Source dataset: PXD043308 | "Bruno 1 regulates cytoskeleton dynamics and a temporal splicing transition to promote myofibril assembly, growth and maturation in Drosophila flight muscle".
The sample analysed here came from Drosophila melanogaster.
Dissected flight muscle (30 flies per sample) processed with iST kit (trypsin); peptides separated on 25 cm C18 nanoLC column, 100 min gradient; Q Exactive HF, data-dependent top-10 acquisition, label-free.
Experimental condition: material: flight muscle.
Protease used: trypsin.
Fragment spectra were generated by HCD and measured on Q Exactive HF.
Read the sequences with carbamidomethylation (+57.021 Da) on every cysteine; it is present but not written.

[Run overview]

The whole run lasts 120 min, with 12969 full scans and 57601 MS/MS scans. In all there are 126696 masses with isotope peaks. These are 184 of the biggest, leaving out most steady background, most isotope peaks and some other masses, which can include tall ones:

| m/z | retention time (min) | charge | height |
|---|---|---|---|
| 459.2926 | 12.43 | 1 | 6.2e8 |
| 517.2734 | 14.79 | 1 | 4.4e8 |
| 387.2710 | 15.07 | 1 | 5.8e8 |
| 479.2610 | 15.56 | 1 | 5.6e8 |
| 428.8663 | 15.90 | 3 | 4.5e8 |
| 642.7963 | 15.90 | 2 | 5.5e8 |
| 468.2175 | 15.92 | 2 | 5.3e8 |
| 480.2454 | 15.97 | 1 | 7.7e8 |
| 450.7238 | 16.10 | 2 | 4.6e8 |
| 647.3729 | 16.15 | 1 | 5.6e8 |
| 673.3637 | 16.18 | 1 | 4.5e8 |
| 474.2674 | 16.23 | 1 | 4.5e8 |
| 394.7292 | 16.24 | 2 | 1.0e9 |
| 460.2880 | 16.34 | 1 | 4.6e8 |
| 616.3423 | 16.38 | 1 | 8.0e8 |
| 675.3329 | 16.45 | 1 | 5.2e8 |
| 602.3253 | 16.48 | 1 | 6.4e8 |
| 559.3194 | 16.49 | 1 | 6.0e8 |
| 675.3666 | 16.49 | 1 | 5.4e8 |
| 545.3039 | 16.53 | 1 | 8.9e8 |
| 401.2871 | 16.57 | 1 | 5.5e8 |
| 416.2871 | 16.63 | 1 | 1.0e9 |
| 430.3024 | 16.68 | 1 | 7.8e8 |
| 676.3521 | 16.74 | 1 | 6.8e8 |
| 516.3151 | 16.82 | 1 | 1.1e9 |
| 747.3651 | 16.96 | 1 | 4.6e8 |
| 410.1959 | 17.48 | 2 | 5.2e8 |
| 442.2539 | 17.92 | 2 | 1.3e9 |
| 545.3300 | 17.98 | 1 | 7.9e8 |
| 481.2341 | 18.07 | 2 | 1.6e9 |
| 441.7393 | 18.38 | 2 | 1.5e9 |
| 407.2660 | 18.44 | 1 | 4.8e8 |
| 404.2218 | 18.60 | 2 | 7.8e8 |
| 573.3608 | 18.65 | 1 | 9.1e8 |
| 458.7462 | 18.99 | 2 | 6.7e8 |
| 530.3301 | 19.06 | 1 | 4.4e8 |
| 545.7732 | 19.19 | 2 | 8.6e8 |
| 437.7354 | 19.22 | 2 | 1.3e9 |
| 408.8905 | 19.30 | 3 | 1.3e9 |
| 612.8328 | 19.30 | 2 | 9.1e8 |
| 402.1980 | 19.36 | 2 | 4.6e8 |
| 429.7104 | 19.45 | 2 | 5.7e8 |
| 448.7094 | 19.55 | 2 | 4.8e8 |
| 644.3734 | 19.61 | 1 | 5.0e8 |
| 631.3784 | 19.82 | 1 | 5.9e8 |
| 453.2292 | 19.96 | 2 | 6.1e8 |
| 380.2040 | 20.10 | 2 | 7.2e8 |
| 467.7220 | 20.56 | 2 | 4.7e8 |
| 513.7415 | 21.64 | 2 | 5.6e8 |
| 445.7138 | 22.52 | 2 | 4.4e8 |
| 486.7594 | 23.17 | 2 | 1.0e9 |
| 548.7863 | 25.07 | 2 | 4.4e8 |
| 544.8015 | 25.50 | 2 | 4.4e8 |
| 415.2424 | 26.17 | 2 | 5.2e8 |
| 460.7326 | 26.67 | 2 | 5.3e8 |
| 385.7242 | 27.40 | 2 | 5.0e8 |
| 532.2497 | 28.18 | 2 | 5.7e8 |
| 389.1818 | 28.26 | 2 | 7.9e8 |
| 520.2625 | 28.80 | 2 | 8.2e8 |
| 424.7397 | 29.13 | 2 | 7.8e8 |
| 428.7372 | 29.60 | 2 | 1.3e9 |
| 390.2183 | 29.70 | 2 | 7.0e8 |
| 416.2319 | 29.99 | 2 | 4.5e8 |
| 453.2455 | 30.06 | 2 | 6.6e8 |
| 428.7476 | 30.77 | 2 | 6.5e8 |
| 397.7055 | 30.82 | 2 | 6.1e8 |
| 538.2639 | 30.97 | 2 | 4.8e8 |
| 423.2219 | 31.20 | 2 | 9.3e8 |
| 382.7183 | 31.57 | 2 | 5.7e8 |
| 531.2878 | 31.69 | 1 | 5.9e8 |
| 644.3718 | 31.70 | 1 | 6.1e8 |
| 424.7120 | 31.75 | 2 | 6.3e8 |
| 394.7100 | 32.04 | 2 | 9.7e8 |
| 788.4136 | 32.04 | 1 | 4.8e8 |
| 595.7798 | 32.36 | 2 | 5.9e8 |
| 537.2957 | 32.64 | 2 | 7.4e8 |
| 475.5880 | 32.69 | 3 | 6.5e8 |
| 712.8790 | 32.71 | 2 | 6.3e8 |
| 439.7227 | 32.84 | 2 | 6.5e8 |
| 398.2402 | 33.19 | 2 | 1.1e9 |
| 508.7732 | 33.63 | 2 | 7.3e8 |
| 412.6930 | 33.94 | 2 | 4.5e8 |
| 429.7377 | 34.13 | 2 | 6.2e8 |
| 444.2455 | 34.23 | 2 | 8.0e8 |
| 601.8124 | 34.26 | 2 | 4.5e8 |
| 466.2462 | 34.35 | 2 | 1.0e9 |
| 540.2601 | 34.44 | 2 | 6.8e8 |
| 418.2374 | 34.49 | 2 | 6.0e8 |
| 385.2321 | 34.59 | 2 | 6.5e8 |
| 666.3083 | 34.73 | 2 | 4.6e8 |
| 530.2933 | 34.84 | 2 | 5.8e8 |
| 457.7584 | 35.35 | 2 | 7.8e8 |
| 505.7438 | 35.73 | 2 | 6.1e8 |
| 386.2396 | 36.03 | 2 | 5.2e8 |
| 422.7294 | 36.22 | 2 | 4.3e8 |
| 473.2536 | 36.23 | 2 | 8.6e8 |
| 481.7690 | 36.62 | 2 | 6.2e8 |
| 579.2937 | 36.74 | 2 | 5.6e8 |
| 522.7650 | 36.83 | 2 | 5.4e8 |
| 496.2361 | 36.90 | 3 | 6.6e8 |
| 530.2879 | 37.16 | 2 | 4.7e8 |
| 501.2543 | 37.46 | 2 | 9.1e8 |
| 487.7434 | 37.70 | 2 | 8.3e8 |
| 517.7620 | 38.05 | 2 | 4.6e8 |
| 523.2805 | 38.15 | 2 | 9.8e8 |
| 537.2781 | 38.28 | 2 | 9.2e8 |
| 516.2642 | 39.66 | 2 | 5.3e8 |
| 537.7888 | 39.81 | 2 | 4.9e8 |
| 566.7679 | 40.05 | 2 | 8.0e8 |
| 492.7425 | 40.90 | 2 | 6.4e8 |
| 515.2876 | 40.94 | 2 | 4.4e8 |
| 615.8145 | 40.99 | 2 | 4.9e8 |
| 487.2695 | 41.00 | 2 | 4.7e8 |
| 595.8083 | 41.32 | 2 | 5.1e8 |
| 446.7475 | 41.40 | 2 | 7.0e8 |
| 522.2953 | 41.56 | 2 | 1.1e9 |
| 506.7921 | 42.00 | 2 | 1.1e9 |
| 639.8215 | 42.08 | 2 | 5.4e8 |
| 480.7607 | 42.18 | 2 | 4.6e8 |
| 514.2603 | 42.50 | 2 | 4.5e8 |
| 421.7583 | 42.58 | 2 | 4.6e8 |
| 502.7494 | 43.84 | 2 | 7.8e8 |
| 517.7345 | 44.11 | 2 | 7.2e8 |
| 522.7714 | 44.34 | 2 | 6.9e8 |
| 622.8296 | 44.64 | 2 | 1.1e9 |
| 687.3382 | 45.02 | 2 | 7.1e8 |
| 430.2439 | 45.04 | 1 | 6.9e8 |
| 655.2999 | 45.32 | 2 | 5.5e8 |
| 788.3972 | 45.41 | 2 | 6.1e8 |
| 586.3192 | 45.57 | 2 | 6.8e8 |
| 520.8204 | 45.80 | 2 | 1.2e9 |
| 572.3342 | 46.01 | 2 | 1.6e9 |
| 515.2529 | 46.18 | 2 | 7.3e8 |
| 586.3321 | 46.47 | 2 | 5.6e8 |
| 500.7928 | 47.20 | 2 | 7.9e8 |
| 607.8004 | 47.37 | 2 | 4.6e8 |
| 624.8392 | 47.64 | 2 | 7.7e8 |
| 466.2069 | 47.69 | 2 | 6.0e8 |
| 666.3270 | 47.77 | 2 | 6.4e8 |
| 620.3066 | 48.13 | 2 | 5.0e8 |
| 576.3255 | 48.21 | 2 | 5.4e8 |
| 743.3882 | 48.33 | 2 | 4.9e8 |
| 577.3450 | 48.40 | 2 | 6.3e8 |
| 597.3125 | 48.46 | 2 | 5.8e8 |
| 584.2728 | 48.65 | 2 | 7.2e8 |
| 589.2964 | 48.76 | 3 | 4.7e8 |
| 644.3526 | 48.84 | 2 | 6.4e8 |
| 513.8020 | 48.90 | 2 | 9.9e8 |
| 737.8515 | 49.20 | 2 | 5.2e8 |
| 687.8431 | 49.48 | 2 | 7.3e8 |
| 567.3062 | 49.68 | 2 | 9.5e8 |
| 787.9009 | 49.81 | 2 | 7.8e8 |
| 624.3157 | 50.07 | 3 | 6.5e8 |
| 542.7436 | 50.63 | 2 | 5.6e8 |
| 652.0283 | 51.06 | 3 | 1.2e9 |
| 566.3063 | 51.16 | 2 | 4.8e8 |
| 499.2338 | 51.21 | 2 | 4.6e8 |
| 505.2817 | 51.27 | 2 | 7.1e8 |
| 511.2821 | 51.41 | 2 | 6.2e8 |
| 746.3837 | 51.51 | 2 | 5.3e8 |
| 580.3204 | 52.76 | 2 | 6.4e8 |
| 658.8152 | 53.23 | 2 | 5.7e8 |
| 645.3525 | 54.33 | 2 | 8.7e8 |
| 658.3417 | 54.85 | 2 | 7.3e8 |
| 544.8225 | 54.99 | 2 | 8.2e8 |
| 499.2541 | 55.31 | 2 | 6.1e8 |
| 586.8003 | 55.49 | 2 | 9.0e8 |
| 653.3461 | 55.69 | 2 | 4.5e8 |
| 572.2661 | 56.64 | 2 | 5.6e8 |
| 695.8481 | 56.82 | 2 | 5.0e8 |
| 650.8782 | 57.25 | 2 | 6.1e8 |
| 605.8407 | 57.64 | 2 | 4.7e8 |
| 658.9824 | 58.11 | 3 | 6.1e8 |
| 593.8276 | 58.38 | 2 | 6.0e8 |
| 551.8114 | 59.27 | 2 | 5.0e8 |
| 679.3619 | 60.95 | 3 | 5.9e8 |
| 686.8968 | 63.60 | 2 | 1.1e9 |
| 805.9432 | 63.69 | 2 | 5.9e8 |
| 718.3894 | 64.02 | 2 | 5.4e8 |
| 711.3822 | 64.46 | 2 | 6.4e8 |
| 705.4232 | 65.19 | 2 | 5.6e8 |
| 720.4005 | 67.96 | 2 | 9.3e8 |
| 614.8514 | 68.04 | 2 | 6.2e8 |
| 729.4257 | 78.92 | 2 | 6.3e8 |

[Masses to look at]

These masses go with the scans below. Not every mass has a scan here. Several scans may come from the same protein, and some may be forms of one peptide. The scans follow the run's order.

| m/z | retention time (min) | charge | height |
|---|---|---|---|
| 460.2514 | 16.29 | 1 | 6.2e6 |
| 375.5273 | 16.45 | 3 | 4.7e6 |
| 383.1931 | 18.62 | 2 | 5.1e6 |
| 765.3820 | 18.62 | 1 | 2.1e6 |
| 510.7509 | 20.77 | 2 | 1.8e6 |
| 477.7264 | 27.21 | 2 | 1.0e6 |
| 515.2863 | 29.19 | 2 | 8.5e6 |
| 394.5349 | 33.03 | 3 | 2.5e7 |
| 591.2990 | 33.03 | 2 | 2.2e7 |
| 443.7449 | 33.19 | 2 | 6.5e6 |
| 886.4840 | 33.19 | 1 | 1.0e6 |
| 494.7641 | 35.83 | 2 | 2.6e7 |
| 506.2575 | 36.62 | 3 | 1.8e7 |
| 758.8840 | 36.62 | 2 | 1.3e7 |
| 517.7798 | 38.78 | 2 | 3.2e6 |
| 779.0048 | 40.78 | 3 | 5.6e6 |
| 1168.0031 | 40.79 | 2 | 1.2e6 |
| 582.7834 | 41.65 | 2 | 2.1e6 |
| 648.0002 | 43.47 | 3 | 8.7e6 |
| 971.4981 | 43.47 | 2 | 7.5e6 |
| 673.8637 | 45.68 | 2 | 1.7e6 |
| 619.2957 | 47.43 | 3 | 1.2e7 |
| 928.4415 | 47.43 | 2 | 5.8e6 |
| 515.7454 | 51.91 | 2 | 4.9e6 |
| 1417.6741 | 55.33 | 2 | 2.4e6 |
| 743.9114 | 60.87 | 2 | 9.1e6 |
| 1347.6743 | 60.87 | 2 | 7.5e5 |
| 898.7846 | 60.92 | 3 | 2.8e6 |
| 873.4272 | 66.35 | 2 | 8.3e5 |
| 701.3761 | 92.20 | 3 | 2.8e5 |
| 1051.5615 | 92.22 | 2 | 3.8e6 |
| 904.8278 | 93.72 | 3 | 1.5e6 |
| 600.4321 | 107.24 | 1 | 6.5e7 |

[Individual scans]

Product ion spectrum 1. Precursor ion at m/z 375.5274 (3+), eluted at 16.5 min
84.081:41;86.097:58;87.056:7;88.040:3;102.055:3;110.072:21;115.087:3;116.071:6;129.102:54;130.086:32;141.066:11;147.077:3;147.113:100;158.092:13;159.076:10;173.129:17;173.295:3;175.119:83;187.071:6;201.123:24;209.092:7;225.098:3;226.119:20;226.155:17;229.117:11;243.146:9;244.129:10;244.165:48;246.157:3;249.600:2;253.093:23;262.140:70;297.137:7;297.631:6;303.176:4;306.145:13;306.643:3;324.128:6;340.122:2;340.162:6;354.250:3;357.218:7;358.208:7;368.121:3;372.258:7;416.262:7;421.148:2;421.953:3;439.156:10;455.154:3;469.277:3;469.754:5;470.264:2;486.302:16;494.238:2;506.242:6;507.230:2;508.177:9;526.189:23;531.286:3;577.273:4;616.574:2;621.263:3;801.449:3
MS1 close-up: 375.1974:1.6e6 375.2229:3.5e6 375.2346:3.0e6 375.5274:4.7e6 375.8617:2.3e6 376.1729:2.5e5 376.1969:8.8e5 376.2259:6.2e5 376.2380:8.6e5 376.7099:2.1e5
Peptide: ADHDSLNKPK
Posterior probability: 0.99
Close rivals: -
Protein: Uncharacterized protein, isoform L (Dmel\CG1674, H9XVM9)
Marked peaks: 147.11 -> y1; 86.10 -> imm(L/I); 129.10 -> y1-H2O; 244.17 -> y2; 84.08 -> imm(K-NH3); 130.09 -> y1-NH3; 201.12 -> internal SL; 253.09 -> internal DH; 526.19 -> b5; 110.07 -> imm(H); 173.13 -> internal SL-CO; 226.16 -> y2-H2O; 486.30 -> y4; 439.16 -> b4; 159.08 -> a2; 508.18 -> b5-H2O; 243.15 -> internal NK; 87.06 -> imm(N); 372.26 -> y3; 187.07 -> b2; 324.13 -> b3; 469.75 -> y8++; 88.04 -> imm(D); 455.15 -> internal DHDS; 354.25 -> y3-H2O; 801.45 -> y7; 469.28 -> y4-NH3; 621.26 -> b6-H2O; 368.12 -> internal DHD; 225.10 -> internal DH-CO; 340.12 -> internal HDS; 421.15 -> b4-H2O

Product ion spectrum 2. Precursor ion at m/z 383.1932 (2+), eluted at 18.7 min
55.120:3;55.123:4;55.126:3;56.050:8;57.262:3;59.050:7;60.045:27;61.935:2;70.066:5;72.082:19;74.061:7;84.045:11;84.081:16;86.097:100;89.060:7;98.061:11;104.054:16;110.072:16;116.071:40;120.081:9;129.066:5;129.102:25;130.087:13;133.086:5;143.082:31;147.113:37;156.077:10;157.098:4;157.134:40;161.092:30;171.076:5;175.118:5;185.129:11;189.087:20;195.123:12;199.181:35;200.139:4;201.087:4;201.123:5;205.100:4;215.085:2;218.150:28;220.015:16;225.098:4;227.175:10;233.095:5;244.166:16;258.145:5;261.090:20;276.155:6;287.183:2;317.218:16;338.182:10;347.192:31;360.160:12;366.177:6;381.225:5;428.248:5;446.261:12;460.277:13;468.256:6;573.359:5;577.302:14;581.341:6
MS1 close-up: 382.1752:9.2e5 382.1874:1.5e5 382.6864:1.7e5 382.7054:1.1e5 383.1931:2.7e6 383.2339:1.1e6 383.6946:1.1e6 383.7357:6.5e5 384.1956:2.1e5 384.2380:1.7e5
Peptide: STMEVAK
Posterior probability: 0.99
Close rivals: -
Protein: Uncharacterized protein, isoform L (Dmel\CG1674, H9XVM9)
Marked peaks: 147.11 -> y1; 161.09 -> a2; 218.15 -> y2; 60.05 -> a1; 129.10 -> y1-H2O; 189.09 -> b2; 72.08 -> imm(V); 84.08 -> imm(K-NH3); 104.05 -> imm(M); 317.22 -> y3; 577.30 -> y5; 130.09 -> y1-NH3; 446.26 -> y4; 360.16 -> internal MEV; 84.05 -> imm(E-H2O); 74.06 -> imm(T); 201.12 -> y2-NH3; 428.25 -> y4-H2O; 171.08 -> b2-H2O; 200.14 -> y2-H2O

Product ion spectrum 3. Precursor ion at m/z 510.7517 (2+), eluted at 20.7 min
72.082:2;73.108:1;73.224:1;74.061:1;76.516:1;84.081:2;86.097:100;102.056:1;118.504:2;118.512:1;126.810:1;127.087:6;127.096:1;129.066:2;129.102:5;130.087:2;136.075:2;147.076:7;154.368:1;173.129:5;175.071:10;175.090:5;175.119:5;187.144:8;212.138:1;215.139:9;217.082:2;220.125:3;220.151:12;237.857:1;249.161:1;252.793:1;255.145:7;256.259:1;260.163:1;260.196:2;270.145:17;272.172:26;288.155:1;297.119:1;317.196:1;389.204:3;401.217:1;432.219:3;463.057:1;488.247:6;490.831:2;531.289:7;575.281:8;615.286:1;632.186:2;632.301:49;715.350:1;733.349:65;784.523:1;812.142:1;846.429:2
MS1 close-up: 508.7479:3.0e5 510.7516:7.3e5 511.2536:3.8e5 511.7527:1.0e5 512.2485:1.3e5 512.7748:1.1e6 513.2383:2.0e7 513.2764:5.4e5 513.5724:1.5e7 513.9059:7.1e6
Peptide: SSITGSSEPR
Posterior probability: 0.99
Close rivals: -
Protein: Mitoferrin (mfrn, Q9VAY3)
Marked peaks: 86.10 -> imm(L/I); 733.35 -> y7; 632.30 -> y6; 272.17 -> y2; 270.15 -> b3-H2O; 175.07 -> b2; 215.14 -> internal IT; 187.14 -> internal IT-CO; 575.28 -> y5; 147.08 -> a2; 255.15 -> y2-NH3; 488.25 -> y4; 175.12 -> y1; 389.20 -> b4; 846.43 -> y8; 217.08 -> internal SE; 288.16 -> b3; 401.22 -> y3; 102.06 -> imm(E); 74.06 -> imm(T); 260.16 -> a3

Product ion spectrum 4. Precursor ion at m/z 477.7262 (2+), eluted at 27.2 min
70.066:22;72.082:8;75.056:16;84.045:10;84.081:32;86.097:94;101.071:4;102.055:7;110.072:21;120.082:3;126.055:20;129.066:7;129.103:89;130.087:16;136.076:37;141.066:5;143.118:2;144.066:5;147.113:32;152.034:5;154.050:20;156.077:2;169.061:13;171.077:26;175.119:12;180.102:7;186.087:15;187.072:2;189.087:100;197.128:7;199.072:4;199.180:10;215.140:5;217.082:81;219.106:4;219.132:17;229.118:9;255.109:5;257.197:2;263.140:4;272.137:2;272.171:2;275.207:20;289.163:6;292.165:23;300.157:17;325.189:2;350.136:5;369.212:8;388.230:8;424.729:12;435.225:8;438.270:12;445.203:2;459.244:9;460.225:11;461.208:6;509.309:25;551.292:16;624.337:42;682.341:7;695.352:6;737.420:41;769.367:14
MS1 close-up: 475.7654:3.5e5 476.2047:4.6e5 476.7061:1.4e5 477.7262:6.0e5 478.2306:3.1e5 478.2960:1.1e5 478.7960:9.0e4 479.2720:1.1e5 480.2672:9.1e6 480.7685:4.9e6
Peptide: GQSMYVNR
Posterior probability: 0.90
Close rivals: -
Protein: Uncharacterized protein, isoform L (Dmel\CG1674, H9XVM9)
Marked peaks: 136.08 -> imm(Y); 551.29 -> y4; 186.09 -> b2; 769.37 -> y6; 169.06 -> b2-NH3; 175.12 -> y1; 84.05 -> imm(Q-NH3); 72.08 -> imm(V); 388.23 -> y3; 682.34 -> y5; 289.16 -> y2; 255.11 -> b3-H2O; 101.07 -> imm(Q); 272.14 -> y2-NH3

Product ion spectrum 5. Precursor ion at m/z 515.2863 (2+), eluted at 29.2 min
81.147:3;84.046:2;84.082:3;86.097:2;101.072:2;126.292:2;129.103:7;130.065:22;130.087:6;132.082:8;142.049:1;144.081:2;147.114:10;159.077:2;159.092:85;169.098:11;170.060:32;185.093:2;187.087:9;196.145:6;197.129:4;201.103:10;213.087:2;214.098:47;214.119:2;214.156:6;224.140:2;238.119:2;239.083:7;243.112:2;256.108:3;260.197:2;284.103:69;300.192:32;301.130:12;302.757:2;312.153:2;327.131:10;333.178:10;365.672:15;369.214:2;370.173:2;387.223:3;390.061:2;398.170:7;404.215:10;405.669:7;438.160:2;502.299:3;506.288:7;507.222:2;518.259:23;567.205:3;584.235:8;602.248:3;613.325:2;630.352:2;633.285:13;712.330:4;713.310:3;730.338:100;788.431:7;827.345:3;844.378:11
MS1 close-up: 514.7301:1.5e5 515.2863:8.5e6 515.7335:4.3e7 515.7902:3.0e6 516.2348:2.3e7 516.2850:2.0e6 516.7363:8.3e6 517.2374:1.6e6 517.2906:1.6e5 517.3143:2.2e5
Peptide: QLSAQNQLK
Posterior probability: 0.75
Close rivals: another sequence or form, probability 0.25
Protein: Uncharacterized protein, isoform L (Dmel\CG1674, H9XVM9), if the peptide is right
Marked peaks: 147.11 -> y1; 788.43 -> y7; 506.29 -> prec-H2O++; 129.10 -> y1-H2O; 214.16 -> a2; 130.09 -> y1-NH3; 84.08 -> imm(K-NH3); 502.30 -> y4; 224.14 -> b2-H2O; 630.35 -> y5; 101.07 -> a1; 613.33 -> y5-NH3; 84.05 -> imm(Q-NH3); 312.15 -> b3-NH3; 86.10 -> imm(L/I); 260.20 -> y2

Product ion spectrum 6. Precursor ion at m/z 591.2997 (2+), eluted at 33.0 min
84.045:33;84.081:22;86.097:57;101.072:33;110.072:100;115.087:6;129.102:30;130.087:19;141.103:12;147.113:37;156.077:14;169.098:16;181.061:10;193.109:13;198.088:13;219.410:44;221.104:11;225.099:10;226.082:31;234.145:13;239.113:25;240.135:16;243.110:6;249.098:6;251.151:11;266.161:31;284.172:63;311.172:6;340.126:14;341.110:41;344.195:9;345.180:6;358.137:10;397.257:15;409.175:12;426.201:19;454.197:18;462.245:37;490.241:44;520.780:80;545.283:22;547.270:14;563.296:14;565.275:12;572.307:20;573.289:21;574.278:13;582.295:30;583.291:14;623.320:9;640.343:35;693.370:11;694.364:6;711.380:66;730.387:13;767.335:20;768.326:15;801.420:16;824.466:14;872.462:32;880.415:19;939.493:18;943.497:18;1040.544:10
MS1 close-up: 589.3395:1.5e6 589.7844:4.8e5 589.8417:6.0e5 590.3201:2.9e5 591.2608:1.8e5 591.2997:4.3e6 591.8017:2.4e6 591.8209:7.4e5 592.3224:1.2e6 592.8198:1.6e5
Peptide: QNDLANEIHK
Posterior probability: 0.99
Close rivals: -
Protein: Uncharacterized protein, isoform L (Dmel\CG1674, H9XVM9)
Marked peaks: 110.07 -> imm(H); 711.38 -> y6; 284.17 -> y2; 86.10 -> imm(L/I); 341.11 -> b3-NH3; 147.11 -> y1; 640.34 -> y5; 84.05 -> imm(E-H2O); 101.07 -> a1; 266.16 -> y2-H2O; 226.08 -> b2-NH3; 582.30 -> prec-H2O++; 129.10 -> y1-H2O; 84.08 -> imm(K-NH3); 767.34 -> b7-H2O; 880.42 -> b8-H2O; 130.09 -> y1-NH3; 939.49 -> y8; 454.20 -> b4-NH3; 397.26 -> y3; 340.13 -> b3-H2O; 824.47 -> y7; 251.15 -> internal IH; 693.37 -> y6-H2O; 358.14 -> b3; 225.10 -> b2-H2O; 623.32 -> y5-NH3; 243.11 -> b2

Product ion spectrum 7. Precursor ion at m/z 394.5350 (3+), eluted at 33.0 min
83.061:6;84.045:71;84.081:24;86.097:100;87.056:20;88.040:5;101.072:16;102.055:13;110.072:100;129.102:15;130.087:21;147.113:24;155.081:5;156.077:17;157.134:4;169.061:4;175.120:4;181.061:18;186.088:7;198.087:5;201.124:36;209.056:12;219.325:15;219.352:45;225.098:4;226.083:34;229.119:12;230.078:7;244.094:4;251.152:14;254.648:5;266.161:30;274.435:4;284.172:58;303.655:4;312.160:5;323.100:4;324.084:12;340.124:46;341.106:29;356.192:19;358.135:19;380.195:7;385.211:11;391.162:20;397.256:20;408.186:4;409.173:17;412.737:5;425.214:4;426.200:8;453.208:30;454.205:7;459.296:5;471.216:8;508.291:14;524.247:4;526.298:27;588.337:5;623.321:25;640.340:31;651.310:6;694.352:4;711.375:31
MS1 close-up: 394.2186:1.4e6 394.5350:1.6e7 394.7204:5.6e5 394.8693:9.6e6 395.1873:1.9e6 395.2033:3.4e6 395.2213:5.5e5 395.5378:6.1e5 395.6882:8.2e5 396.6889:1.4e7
The same neutral mass as scan 6, at another charge and at about the same time. The peaks in common include scan 6's b3, y1, y2, y3, y5 and y6.
Peptide: QNDLANEIHK
Posterior probability: 0.99
Close rivals: -
Protein: Uncharacterized protein, isoform L (Dmel\CG1674, H9XVM9)
Marked peaks: 110.07 -> imm(H); 86.10 -> imm(L/I); 84.05 -> imm(E-H2O); 284.17 -> y2; 340.12 -> b3-H2O; 201.12 -> internal DL-CO; 226.08 -> b2-NH3; 711.38 -> y6; 640.34 -> y5; 266.16 -> y2-H2O; 453.21 -> b4-H2O; 341.11 -> b3-NH3; 526.30 -> y4; 623.32 -> y5-NH3; 84.08 -> imm(K-NH3); 147.11 -> y1; 130.09 -> y1-NH3; 87.06 -> imm(N); 397.26 -> y3; 356.19 -> y6++; 358.14 -> b3; 101.07 -> a1; 129.10 -> y1-H2O; 251.15 -> internal IH; 508.29 -> y4-H2O; 102.06 -> imm(E); 229.12 -> internal DL; 471.22 -> b4; 230.08 -> internal ND; 186.09 -> internal AN; 380.20 -> internal EIH; 254.65 -> y4-H2O++; 312.16 -> y5-NH3++; 88.04 -> imm(D); 412.74 -> y7++; 225.10 -> b2-H2O; 524.25 -> b5-H2O; 244.09 -> internal NE; 694.35 -> y6-NH3

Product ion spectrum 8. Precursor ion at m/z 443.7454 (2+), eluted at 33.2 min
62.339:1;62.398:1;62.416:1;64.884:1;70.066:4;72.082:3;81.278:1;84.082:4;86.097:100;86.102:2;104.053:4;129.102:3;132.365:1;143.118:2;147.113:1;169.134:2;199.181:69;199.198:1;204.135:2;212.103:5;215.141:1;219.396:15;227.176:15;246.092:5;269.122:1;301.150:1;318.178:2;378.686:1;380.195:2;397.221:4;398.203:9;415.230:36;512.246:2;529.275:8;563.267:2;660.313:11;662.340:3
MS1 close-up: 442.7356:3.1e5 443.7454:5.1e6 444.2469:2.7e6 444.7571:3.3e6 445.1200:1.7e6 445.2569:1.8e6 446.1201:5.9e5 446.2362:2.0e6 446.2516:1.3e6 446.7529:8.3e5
Peptide: LIMNPNGK
Posterior probability: 0.99
Close rivals: -
Protein: Uncharacterized protein, isoform L (Dmel\CG1674, H9XVM9)
Marked peaks: 86.10 -> imm(L/I); 199.18 -> a2; 415.23 -> y4; 227.18 -> b2; 660.31 -> y6; 398.20 -> y4-NH3; 529.28 -> y5; 212.10 -> internal NP; 246.09 -> internal MN; 104.05 -> imm(M); 84.08 -> imm(K-NH3); 397.22 -> y4-H2O; 70.07 -> imm(P); 129.10 -> y1-H2O; 318.18 -> y3; 204.14 -> y2; 512.25 -> y5-NH3; 301.15 -> y3-NH3; 378.69 -> y7-NH3++; 147.11 -> y1

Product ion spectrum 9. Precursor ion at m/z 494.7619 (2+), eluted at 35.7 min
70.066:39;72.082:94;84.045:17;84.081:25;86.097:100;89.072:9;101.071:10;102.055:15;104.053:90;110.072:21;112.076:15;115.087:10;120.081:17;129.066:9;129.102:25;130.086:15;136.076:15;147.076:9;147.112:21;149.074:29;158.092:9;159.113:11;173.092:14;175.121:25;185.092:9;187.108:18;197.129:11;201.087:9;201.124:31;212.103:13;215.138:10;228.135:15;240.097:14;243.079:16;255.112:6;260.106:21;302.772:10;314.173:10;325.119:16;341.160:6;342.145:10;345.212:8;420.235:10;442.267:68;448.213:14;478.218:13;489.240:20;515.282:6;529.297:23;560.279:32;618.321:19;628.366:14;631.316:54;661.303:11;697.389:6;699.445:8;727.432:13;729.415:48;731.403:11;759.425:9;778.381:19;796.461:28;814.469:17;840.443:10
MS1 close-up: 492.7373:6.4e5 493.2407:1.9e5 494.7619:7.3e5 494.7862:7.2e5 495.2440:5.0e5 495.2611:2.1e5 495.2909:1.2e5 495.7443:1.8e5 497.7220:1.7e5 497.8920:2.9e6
Peptide: MQSLSPPTK
Posterior probability: 0.99
Close rivals: -
Protein: Mitoferrin (mfrn, Q9VAY3)
Marked peaks: 86.10 -> imm(L/I); 104.05 -> imm(M); 442.27 -> y4; 729.42 -> y7; 70.07 -> imm(P); 84.08 -> imm(K-NH3); 129.10 -> y1-H2O; 529.30 -> y5; 147.11 -> y1; 260.11 -> b2; 84.05 -> imm(Q-NH3); 243.08 -> b2-NH3; 130.09 -> y1-NH3; 840.44 -> y8-NH3; 101.07 -> imm(Q); 420.24 -> y8-H2O++; 345.21 -> y3

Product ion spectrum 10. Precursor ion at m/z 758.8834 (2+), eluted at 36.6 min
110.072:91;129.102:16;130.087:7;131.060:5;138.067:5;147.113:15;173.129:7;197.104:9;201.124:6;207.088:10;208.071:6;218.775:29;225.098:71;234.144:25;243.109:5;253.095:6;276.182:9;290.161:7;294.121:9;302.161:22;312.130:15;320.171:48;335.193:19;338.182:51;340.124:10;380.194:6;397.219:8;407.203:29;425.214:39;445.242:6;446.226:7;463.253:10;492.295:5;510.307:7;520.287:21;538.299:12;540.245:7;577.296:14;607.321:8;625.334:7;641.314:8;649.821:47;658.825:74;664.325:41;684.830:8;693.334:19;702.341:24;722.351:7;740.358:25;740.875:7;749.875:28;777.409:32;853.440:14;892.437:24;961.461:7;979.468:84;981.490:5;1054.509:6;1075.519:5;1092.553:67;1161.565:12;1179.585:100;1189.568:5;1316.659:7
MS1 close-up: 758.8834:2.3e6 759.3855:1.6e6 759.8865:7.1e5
Peptide: ISHSLSDISNQTSK
Posterior probability: 0.99
Close rivals: -
Protein: Uncharacterized protein, isoform L (Dmel\CG1674, H9XVM9)
Marked peaks: 1179.59 -> y11; 110.07 -> imm(H); 979.47 -> y9; 658.83 -> y12++; 225.10 -> internal SH; 1092.55 -> y10; 338.18 -> b3; 320.17 -> b3-H2O; 649.82 -> y12-H2O++; 664.33 -> y6; 425.21 -> b4; 777.41 -> y7; 407.20 -> b4-H2O; 749.88 -> prec-H2O++; 234.14 -> y2; 740.36 -> b7; 702.34 -> y13++; 892.44 -> y8; 520.29 -> b5-H2O; 335.19 -> y3; 693.33 -> y13-H2O++; 129.10 -> y1-H2O; 147.11 -> y1; 312.13 -> internal SHS; 577.30 -> y5; 853.44 -> b8; 1161.57 -> y11-H2O; 538.30 -> b5; 207.09 -> internal SH-H2O; 463.25 -> y4; 197.10 -> internal SH-CO; 294.12 -> internal SHS-H2O; 607.32 -> b6-H2O; 397.22 -> a4; 510.31 -> a5; 130.09 -> y1-NH3; 961.46 -> y9-H2O; 625.33 -> b6; 446.23 -> y4-NH3; 173.13 -> a2; 722.35 -> b7-H2O; 1054.51 -> b10; 445.24 -> y4-H2O; 201.12 -> b2; 1075.52 -> y10-NH3; 243.11 -> internal NQ

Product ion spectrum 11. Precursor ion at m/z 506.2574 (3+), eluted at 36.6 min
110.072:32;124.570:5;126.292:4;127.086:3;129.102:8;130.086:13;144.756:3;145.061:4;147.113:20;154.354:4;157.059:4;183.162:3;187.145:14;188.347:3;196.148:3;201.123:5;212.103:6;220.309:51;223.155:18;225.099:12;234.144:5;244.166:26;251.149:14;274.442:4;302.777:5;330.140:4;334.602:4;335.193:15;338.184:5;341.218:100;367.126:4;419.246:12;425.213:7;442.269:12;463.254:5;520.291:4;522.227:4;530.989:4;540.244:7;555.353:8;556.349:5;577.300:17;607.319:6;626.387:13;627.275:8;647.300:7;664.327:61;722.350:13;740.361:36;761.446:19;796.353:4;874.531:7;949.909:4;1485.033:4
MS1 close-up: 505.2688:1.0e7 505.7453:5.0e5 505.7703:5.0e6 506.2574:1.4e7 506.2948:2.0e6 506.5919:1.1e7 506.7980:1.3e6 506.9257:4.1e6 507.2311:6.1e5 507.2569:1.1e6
Same neutral mass as scan 10, in a different charge state and at about the same time. Recurring here: that scan's b4, b7, y1, y2, y3, y4, y5 and y6.
Peptide: ISHSLSDISNQTSK
Posterior probability: 0.99
Close rivals: -
Protein: Uncharacterized protein, isoform L (Dmel\CG1674, H9XVM9)
Marked peaks: 664.33 -> y6; 740.36 -> b7; 110.07 -> imm(H); 147.11 -> y1; 577.30 -> y5; 335.19 -> y3; 722.35 -> b7-H2O; 130.09 -> y1-NH3; 129.10 -> y1-H2O; 425.21 -> b4; 647.30 -> y6-NH3; 607.32 -> b6-H2O; 201.12 -> b2; 234.14 -> y2; 338.18 -> b3; 463.25 -> y4; 330.14 -> internal SNQ; 520.29 -> b5-H2O
Likely also present: DGPNALTPPK (2+), giving 244.17 -> y2; 341.22 -> y3; 442.27 -> y4; 555.35 -> y5; 626.39 -> y6

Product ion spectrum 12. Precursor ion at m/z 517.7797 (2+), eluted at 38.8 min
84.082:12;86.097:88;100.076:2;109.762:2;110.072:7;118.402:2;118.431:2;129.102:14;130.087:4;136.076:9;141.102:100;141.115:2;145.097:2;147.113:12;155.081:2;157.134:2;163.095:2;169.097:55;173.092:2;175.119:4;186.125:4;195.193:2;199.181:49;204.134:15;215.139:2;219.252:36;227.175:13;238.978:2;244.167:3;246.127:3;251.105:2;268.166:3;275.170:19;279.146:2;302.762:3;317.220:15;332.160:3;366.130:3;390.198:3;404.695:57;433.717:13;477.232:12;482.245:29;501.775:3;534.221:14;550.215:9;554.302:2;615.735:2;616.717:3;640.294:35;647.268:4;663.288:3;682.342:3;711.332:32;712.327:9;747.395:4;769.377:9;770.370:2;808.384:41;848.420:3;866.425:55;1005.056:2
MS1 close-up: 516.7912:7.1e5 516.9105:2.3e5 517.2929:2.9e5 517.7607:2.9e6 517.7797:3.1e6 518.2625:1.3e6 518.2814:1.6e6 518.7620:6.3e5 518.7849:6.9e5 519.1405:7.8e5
Peptide: ILPAYSDAGK
Posterior probability: 0.99
Close rivals: -
Protein: Uncharacterized protein, isoform L (Dmel\CG1674, H9XVM9)
Marked peaks: 141.10 -> internal PA-CO; 86.10 -> imm(L/I); 404.70 -> y8++; 169.10 -> internal PA; 199.18 -> a2; 808.38 -> y8; 640.29 -> y6; 711.33 -> y7; 275.17 -> y3; 204.13 -> y2; 534.22 -> internal PAYSD; 129.10 -> y1-H2O; 227.18 -> b2; 147.11 -> y1; 84.08 -> imm(K-NH3); 477.23 -> y5; 136.08 -> imm(Y); 130.09 -> y1-NH3; 186.13 -> y2-H2O; 366.13 -> internal YSD; 390.20 -> y4; 332.16 -> internal PAY; 251.11 -> internal YS

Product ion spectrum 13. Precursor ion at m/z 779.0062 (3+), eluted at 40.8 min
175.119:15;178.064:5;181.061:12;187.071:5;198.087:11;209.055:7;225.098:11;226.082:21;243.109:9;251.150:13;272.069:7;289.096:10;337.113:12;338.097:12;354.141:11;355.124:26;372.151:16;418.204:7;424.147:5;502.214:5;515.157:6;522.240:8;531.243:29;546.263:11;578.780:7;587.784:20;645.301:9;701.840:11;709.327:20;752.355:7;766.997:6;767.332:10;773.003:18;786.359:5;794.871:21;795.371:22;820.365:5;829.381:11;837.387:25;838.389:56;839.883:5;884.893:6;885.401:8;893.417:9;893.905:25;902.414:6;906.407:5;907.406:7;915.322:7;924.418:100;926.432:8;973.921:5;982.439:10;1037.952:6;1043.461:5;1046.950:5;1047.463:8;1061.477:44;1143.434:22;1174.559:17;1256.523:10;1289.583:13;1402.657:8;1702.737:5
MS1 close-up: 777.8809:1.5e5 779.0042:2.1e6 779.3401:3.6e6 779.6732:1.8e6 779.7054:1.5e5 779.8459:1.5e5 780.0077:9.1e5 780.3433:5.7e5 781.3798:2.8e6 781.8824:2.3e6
Peptide: QNECQSGELDLHSQYQNER
Posterior probability: 0.99
Close rivals: -
Protein: Uncharacterized protein, isoform L (Dmel\CG1674, H9XVM9)
Marked peaks: 924.42 -> y7; 838.39 -> y14++; 1061.48 -> y8; 531.24 -> y8++; 355.12 -> b3-NH3; 893.91 -> y15-NH3++; 837.39 -> y6; 795.37 -> y13++ 13C; 1143.43 -> b10-H2O; 226.08 -> b2-NH3; 794.87 -> y13++; 709.33 -> y5; 587.78 -> y9++; 773.00 -> prec-H2O+++; 1174.56 -> y9; 372.15 -> b3; 175.12 -> y1; 251.15 -> internal LH; 1289.58 -> y10; 546.26 -> y4; 225.10 -> b2-H2O; 701.84 -> y11++; 829.38 -> y14-H2O++; 354.14 -> b3-H2O; 982.44 -> y16++; 1256.52 -> b11-H2O; 289.10 -> internal CQ; 645.30 -> y10++; 243.11 -> b2; 893.42 -> y15-H2O++; 522.24 -> y8-H2O++; 418.20 -> y3; 915.32 -> b8-H2O; 578.78 -> y9-H2O++; 1037.95 -> y17-H2O++; 515.16 -> b4-NH3; 902.41 -> y15++; 906.41 -> y7-H2O; 1043.46 -> y8-H2O; 786.36 -> y13-NH3++; 1046.95 -> y17++; 973.92 -> y16-NH3++; 820.37 -> y6-NH3; 187.07 -> internal GE

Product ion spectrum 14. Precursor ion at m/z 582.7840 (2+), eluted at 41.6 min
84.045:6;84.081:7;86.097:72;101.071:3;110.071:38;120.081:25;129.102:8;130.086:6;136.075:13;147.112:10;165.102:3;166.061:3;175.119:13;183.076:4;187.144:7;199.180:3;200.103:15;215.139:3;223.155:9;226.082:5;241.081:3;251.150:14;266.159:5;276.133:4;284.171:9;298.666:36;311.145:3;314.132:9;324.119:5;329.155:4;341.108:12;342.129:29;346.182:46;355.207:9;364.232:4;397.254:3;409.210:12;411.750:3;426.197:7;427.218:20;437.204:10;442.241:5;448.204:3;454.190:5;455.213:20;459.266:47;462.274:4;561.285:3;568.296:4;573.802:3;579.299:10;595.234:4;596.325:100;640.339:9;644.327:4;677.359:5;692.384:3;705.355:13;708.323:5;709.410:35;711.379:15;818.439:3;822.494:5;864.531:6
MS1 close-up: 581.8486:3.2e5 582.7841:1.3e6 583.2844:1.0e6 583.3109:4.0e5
Against scan 7, the neutral mass is about 17.03 Da lighter. The peaks in common include that scan's y1, y2, y3, y5 and y6. Shifted by that mass: that scan's b3 to 341.11, b4 to 454.19.
Peptide: [Gln->pyro-Glu]-QNDLANEIHK
Posterior probability: 0.99
Close rivals: -
Protein: Uncharacterized protein, isoform L (Dmel\CG1674, H9XVM9)
Marked peaks: 86.10 -> imm(L/I); 110.07 -> imm(H); 711.38 -> y6; 341.11 -> b3; 147.11 -> y1; 284.17 -> y2; 640.34 -> y5; 129.10 -> y1-H2O; 84.08 -> imm(K-NH3); 426.20 -> a4; 130.09 -> y1-NH3; 84.05 -> a1; 226.08 -> b2; 266.16 -> y2-H2O; 454.19 -> b4; 397.25 -> y3; 101.07 -> imm(Q)

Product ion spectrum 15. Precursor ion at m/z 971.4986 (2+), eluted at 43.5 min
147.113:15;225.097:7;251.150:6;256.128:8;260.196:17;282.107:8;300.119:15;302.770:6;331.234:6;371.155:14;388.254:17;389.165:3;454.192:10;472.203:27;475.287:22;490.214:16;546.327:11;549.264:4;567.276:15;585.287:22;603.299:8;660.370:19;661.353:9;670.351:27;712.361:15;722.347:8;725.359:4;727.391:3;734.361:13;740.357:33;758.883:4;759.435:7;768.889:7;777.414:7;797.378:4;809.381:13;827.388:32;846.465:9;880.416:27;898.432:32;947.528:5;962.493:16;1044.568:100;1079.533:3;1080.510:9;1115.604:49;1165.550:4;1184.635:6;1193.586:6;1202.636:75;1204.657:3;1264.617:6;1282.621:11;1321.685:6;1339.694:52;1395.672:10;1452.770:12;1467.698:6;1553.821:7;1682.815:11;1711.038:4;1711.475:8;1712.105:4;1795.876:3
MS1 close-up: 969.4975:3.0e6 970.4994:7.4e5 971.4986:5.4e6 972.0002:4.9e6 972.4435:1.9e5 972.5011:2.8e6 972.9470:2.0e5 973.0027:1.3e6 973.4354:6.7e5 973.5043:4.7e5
Peptide: DTTATLHSAPTSVNASGAIK
Posterior probability: 0.99
Close rivals: -
Protein: Mitoferrin (mfrn, Q9VAY3)
Marked peaks: 1044.57 -> y11; 1202.64 -> y13; 1339.69 -> y14; 1115.60 -> y12; 740.36 -> b7; 898.43 -> b9; 827.39 -> b8; 670.35 -> y14++; 472.20 -> b5-H2O; 880.42 -> b9-H2O; 585.29 -> b6-H2O; 475.29 -> y5; 660.37 -> y7; 388.25 -> y4; 260.20 -> y2; 962.49 -> prec-H2O++; 490.21 -> b5; 712.36 -> a7; 147.11 -> y1; 300.12 -> b3-H2O; 371.16 -> b4-H2O; 734.36 -> b15++; 809.38 -> b8-H2O; 1452.77 -> y15; 546.33 -> y6; 1282.62 -> b13; 661.35 -> y14-H2O++; 846.47 -> y9; 722.35 -> b7-H2O; 256.13 -> internal SAP; 603.30 -> b6; 225.10 -> internal HS; 1553.82 -> y16; 777.41 -> y16++; 759.44 -> y8; 1467.70 -> b15; 1264.62 -> b13-H2O; 1321.69 -> y14-H2O; 251.15 -> internal LH; 1184.64 -> y13-H2O; 331.23 -> y3; 725.36 -> b15-H2O++; 1165.55 -> b12-H2O; 797.38 -> b17-H2O++; 1795.88 -> b19; 389.17 -> b4

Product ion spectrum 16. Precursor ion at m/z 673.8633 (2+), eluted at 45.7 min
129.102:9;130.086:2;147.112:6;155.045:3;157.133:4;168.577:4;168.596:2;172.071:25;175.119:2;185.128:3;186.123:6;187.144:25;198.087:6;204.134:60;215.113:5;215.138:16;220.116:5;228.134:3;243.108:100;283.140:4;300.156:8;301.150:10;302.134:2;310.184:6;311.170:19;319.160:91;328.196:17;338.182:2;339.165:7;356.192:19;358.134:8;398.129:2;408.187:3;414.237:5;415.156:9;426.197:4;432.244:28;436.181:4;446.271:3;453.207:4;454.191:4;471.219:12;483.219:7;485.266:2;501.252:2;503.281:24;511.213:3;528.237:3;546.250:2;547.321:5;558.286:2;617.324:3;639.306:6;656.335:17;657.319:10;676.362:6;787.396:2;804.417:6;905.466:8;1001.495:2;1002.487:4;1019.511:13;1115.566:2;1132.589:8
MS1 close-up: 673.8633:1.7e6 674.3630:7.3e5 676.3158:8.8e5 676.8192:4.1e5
Peptide: TLLNTQETGLTR
Posterior probability: 0.90
Close rivals: -
Protein: Mitoferrin (mfrn, Q9VAY3)
Marked peaks: 187.14 -> a2; 215.14 -> b2; 1019.51 -> y9; 1132.59 -> y10; 905.47 -> y8; 676.36 -> y6; 804.42 -> y7; 547.32 -> y5; 1002.49 -> y9-NH3; 446.27 -> y4; 175.12 -> y1; 558.29 -> y10-NH3++; 1001.50 -> y9-H2O; 501.25 -> y9-H2O++; 1115.57 -> y10-NH3; 787.40 -> y7-NH3

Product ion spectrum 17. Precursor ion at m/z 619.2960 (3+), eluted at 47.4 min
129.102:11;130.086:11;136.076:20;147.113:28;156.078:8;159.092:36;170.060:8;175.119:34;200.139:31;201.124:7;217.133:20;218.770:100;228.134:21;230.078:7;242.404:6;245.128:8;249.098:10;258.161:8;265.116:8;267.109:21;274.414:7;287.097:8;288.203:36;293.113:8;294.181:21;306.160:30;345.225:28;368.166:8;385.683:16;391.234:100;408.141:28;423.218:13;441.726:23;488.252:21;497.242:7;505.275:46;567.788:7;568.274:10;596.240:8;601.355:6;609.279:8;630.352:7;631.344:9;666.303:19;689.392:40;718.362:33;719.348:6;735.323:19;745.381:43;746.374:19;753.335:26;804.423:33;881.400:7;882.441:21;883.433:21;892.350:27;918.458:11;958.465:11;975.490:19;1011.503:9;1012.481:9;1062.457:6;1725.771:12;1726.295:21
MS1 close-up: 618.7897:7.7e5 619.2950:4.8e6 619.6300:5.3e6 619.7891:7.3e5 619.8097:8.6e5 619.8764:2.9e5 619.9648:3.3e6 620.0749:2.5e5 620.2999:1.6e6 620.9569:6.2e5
Peptide: WVHEGGSQGNDAINPFK
Posterior probability: 0.99
Close rivals: -
Protein: Uncharacterized protein, isoform L (Dmel\CG1674, H9XVM9)
Marked peaks: 391.23 -> y3; 505.28 -> y4; 689.39 -> y6; 159.09 -> imm(W); 804.42 -> y7; 147.11 -> y1; 753.34 -> b7; 488.25 -> y9++; 294.18 -> y2; 735.32 -> b7-H2O; 666.30 -> b6; 975.49 -> y9; 423.22 -> b3; 129.10 -> y1-H2O; 918.46 -> y8; 130.09 -> y1-NH3; 958.47 -> y9-NH3; 368.17 -> b7-H2O++; 609.28 -> b5; 258.16 -> a2; 287.10 -> internal GND; 881.40 -> b8

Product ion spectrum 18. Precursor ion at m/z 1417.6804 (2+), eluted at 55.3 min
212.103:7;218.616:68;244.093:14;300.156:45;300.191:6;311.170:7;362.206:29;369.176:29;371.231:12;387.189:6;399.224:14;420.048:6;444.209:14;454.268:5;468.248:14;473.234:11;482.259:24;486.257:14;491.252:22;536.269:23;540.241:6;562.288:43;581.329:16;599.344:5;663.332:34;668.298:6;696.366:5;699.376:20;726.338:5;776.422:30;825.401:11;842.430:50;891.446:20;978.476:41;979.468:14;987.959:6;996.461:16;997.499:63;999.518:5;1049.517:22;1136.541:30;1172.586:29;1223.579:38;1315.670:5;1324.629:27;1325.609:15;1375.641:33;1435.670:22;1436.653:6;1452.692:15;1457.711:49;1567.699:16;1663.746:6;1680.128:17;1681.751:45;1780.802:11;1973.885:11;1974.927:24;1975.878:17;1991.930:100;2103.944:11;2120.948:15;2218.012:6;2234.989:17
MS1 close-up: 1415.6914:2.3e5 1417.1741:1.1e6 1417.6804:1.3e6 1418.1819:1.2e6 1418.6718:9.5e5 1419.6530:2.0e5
Peptide: ADLVSLNEPNVNDQTSSASDLTAENTK as its M+1 isotope
Posterior probability: 0.99
Close rivals: -
Protein: a variant or close relative of Uncharacterized protein, isoform L (Dmel\CG1674, H9XVM9)
Marked peaks: 1991.93 -> y19; 842.43 -> b8; 300.16 -> b3; 1681.75 -> y16; 562.29 -> y5; 978.48 -> y9; 1223.58 -> y12; 663.33 -> y6; 776.42 -> y7; 1136.54 -> y11; 362.21 -> y3; 1324.63 -> y13; 1974.93 -> y19-NH3; 491.25 -> y4; 1435.67 -> y14-NH3; 1049.52 -> y10; 891.45 -> y8; 2234.99 -> y21; 581.33 -> b6-H2O; 996.46 -> y19++; 1567.70 -> y15; 1452.69 -> y14; 2120.95 -> y20; 486.26 -> b5; 244.09 -> internal NE; 468.25 -> b5-H2O; 399.22 -> b4; 444.21 -> internal SLNE; 371.23 -> a4; 825.40 -> b8-NH3; 1973.89 -> y19-H2O; 1780.80 -> y17; 473.23 -> y4-H2O; 2103.94 -> y20-NH3; 212.10 -> internal PN; 311.17 -> internal PNV; 540.24 -> internal PNVND; 387.19 -> internal ASDL; 1663.75 -> y16-H2O; 668.30 -> internal PNVNDQ; 300.19 -> internal LVS; 2218.01 -> y21-NH3; 987.96 -> y19-NH3++; 696.37 -> b7-NH3; 599.34 -> b6

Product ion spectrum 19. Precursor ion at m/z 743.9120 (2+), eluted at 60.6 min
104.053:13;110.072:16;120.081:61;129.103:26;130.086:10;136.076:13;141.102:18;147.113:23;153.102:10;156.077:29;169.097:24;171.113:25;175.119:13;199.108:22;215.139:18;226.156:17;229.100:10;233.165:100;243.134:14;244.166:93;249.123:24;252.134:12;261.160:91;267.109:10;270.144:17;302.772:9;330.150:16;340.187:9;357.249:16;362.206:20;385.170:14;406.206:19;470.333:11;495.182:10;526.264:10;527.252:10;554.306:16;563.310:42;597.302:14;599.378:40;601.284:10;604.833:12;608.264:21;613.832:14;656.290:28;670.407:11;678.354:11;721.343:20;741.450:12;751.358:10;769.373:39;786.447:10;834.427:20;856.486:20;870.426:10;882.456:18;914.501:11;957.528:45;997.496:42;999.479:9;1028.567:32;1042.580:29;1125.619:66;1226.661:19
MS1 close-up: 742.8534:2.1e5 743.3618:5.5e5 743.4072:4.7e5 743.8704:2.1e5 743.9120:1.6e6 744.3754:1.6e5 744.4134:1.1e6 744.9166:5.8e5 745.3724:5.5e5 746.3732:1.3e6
Peptide: IFTPATDAAEILPK
Posterior probability: 0.99
Close rivals: -
Protein: Uncharacterized protein, isoform L (Dmel\CG1674, H9XVM9)
Marked peaks: 233.17 -> a2; 244.17 -> y2; 261.16 -> b2; 1125.62 -> y11; 120.08 -> imm(F); 957.53 -> y9; 563.31 -> y11++; 599.38 -> y5; 1028.57 -> y10; 129.10 -> y1-H2O; 171.11 -> internal TP-CO; 249.12 -> internal FT; 169.10 -> internal PA; 147.11 -> y1; 199.11 -> internal TP; 362.21 -> b3; 856.49 -> y8; 1226.66 -> y12; 141.10 -> internal PA-CO; 215.14 -> internal EI-CO; 270.14 -> internal TPA; 226.16 -> y2-H2O; 554.31 -> y11-H2O++; 357.25 -> y3; 613.83 -> y12++; 243.13 -> internal EI; 385.17 -> internal PATD; 252.13 -> internal TPA-H2O; 741.45 -> y7; 604.83 -> y12-H2O++; 470.33 -> y4; 670.41 -> y6; 678.35 -> y13-H2O++; 870.43 -> b9-H2O; 130.09 -> y1-NH3; 999.48 -> b10-H2O

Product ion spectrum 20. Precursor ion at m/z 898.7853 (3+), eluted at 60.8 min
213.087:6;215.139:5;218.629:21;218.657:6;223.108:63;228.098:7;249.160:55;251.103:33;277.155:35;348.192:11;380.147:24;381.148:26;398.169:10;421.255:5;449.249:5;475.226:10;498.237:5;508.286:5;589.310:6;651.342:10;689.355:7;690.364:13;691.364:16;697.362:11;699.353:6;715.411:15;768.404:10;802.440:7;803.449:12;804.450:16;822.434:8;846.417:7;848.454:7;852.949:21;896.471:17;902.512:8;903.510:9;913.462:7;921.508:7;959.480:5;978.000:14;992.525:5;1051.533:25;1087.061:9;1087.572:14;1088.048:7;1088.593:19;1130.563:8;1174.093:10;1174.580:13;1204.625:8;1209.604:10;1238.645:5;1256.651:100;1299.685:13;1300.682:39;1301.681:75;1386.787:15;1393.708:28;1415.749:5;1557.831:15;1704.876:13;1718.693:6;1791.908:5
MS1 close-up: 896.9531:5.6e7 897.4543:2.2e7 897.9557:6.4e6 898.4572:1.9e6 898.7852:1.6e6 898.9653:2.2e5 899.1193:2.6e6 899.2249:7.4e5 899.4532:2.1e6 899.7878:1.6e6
Peptide: LYASSAFYSPTLHPTVEDQVELAR
Posterior probability: 0.99
Close rivals: -
Protein: Uncharacterized protein, isoform L (Dmel\CG1674, H9XVM9)
Marked peaks: 1256.65 -> y11; 249.16 -> a2; 277.16 -> b2; 1393.71 -> y12; 1051.53 -> y18++; 852.95 -> y15++; 896.47 -> y16++; 715.41 -> y6; 978.00 -> y17++; 1087.57 -> y19++ 13C; 348.19 -> b3; 697.36 -> y12++; 1209.60 -> y22++; 1174.09 -> y21++; 398.17 -> internal FYS; 1087.06 -> y19++; 1130.56 -> y20++; 959.48 -> y8; 449.25 -> internal PTLH; 1238.65 -> y11-H2O

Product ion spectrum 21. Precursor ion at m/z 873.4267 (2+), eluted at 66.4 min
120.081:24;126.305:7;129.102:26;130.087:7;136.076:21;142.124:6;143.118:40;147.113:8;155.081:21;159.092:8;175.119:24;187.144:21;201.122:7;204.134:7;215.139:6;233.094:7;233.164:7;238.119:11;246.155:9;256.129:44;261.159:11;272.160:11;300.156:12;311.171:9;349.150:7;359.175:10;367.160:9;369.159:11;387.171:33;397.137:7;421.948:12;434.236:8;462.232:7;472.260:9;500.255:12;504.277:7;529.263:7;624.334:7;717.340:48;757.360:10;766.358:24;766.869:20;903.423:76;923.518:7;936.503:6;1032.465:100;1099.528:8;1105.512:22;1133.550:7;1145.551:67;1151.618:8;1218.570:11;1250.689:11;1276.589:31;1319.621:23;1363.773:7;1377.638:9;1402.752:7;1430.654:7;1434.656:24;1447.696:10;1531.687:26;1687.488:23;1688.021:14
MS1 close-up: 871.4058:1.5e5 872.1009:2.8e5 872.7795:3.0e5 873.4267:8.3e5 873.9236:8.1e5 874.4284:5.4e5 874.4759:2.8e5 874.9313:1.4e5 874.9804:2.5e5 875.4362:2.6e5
Peptide: LTPGTMIEWGNNWAR
Posterior probability: 0.99
Close rivals: -
Protein: Protein NipSnap (Nipsnap, Q9VXK0)
Marked peaks: 1032.47 -> y8; 903.42 -> y7; 1145.55 -> y9; 717.34 -> y6; 256.13 -> internal TPG; 387.17 -> internal PGTM; 1276.59 -> y10; 766.36 -> y13++; 175.12 -> y1; 1434.66 -> y12; 155.08 -> internal PG; 187.14 -> a2; 500.26 -> internal PGTMI; 238.12 -> internal TPG-H2O; 757.36 -> y13-H2O++; 1377.64 -> y11; 246.16 -> y2; 159.09 -> imm(W); 233.09 -> internal TM; 215.14 -> b2

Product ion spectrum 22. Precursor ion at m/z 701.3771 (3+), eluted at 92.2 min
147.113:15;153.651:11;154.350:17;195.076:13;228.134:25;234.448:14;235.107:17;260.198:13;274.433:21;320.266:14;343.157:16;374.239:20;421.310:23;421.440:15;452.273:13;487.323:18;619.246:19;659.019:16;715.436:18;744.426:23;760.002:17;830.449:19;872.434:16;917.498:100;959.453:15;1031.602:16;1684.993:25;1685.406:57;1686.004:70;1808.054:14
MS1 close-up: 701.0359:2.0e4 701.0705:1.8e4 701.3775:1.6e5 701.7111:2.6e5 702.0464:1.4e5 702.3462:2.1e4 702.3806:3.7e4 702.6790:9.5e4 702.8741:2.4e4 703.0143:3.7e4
Peptide: DFNNQILNIISDIDINIK
Posterior probability: 0.99
Close rivals: -
Protein: Uncharacterized protein, isoform L (Dmel\CG1674, H9XVM9)
Marked peaks: 917.50 -> y8; 374.24 -> y3; 619.25 -> b5; 830.45 -> y7; 487.32 -> y4; 715.44 -> y6; 235.11 -> a2; 147.11 -> y1; 959.45 -> b8; 260.20 -> y2

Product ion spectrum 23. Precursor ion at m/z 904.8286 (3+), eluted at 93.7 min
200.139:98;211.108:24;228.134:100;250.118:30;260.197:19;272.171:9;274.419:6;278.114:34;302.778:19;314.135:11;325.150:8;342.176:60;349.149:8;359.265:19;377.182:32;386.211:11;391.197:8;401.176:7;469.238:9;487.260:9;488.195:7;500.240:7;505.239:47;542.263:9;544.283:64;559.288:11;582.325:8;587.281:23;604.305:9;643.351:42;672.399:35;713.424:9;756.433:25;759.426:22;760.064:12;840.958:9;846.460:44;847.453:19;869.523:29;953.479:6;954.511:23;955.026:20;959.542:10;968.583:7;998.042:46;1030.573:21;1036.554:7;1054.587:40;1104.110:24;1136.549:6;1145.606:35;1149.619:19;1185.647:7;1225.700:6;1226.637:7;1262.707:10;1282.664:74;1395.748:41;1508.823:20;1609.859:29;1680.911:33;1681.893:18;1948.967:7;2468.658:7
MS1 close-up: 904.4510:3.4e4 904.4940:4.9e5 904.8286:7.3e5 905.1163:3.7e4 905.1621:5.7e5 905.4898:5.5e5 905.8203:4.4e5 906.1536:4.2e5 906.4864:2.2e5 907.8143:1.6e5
Peptide: NLNYVISGAVATLIHDAISSPTDVIK as its M+1 isotope
Posterior probability: 0.99
Close rivals: -
Protein: Mitoferrin (mfrn, Q9VAY3)
Marked peaks: 228.13 -> b2; 200.14 -> a2; 1282.66 -> y12; 342.18 -> b3; 505.24 -> b4; 998.04 -> y20++; 846.46 -> y8; 1395.75 -> y13; 1054.59 -> y21++; 672.40 -> y6; 1145.61 -> y11; 278.11 -> internal NY; 1680.91 -> y16; 377.18 -> internal NYV; 250.12 -> internal NY-CO; 1609.86 -> y15; 211.11 -> b2-NH3; 1104.11 -> y22++; 954.51 -> y19++; 587.28 -> b5-NH3; 759.43 -> y7; 1030.57 -> y10; 1508.82 -> y14; 260.20 -> y2; 359.27 -> y3; 1681.89 -> b16; 314.14 -> internal PTD; 959.54 -> y9; 840.96 -> y16++; 604.31 -> b5; 391.20 -> internal LNY; 325.15 -> b3-NH3; 1185.65 -> y23++; 1226.64 -> b24++

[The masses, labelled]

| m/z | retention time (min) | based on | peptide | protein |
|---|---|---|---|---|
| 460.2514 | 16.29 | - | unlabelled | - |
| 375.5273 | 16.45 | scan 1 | ADHDSLNKPK | Uncharacterized protein, isoform L (H9XVM9) |
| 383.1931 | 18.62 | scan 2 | STMEVAK | Uncharacterized protein, isoform L (H9XVM9) |
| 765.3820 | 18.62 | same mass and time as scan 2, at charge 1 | STMEVAK | Uncharacterized protein, isoform L (H9XVM9) |
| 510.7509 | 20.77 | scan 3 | SSITGSSEPR | mfrn |
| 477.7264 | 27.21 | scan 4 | GQSMYVNR | Uncharacterized protein, isoform L (H9XVM9) |
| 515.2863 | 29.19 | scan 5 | QLSAQNQLK (uncertain) | Uncharacterized protein, isoform L (H9XVM9), if the peptide is right |
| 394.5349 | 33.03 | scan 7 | QNDLANEIHK | Uncharacterized protein, isoform L (H9XVM9) |
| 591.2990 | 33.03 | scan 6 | QNDLANEIHK | Uncharacterized protein, isoform L (H9XVM9) |
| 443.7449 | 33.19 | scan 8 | LIMNPNGK | Uncharacterized protein, isoform L (H9XVM9) |
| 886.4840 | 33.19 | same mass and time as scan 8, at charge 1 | LIMNPNGK | Uncharacterized protein, isoform L (H9XVM9) |
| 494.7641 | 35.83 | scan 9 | MQSLSPPTK | mfrn |
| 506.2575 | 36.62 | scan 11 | ISHSLSDISNQTSK | Uncharacterized protein, isoform L (H9XVM9) |
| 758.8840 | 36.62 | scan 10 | ISHSLSDISNQTSK | Uncharacterized protein, isoform L (H9XVM9) |
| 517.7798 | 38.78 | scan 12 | ILPAYSDAGK | Uncharacterized protein, isoform L (H9XVM9) |
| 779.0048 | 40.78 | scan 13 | QNECQSGELDLHSQYQNER | Uncharacterized protein, isoform L (H9XVM9) |
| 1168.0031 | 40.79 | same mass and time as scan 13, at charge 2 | QNECQSGELDLHSQYQNER | Uncharacterized protein, isoform L (H9XVM9) |
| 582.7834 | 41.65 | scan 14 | [Gln->pyro-Glu]-QNDLANEIHK | Uncharacterized protein, isoform L (H9XVM9) |
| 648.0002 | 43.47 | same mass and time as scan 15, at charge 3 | DTTATLHSAPTSVNASGAIK | mfrn |
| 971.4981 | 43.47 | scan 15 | DTTATLHSAPTSVNASGAIK | mfrn |
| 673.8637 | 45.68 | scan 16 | TLLNTQETGLTR | mfrn |
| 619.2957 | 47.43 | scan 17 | WVHEGGSQGNDAINPFK | Uncharacterized protein, isoform L (H9XVM9) |
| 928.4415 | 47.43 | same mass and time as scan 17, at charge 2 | WVHEGGSQGNDAINPFK | Uncharacterized protein, isoform L (H9XVM9) |
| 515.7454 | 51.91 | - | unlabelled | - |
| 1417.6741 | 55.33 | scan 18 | ADLVSLNEPNVNDQTSSASDLTAENTK as its M+1 isotope | a variant or close relative of Uncharacterized protein, isoform L (H9XVM9) |
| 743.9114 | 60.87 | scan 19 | IFTPATDAAEILPK | Uncharacterized protein, isoform L (H9XVM9) |
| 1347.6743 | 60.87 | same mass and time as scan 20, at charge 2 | LYASSAFYSPTLHPTVEDQVELAR | Uncharacterized protein, isoform L (H9XVM9) |
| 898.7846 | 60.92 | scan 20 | LYASSAFYSPTLHPTVEDQVELAR | Uncharacterized protein, isoform L (H9XVM9) |
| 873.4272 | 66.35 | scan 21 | LTPGTMIEWGNNWAR | Nipsnap |
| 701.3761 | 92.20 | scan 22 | DFNNQILNIISDIDINIK | Uncharacterized protein, isoform L (H9XVM9) |
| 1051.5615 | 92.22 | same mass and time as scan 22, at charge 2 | DFNNQILNIISDIDINIK | Uncharacterized protein, isoform L (H9XVM9) |
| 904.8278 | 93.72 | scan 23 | NLNYVISGAVATLIHDAISSPTDVIK as its M+1 isotope | mfrn |
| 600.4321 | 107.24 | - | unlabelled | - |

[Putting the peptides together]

- Scans 1, 2, 4, 6, 7, 8, 10, 11, 12, 13, 14, 17, 18, 19, 20 and 22: 13 peptides of Uncharacterized protein, isoform L (Dmel\CG1674, H9XVM9) or of its close relatives. Scan 5 may belong here too.
- Scans 3, 9, 15, 16 and 23: 5 peptides of Mitoferrin (mfrn, Q9VAY3). These scans cover residues 42-50, 107-132, 224-235, 292-301 and 327-346 of its 379 residues.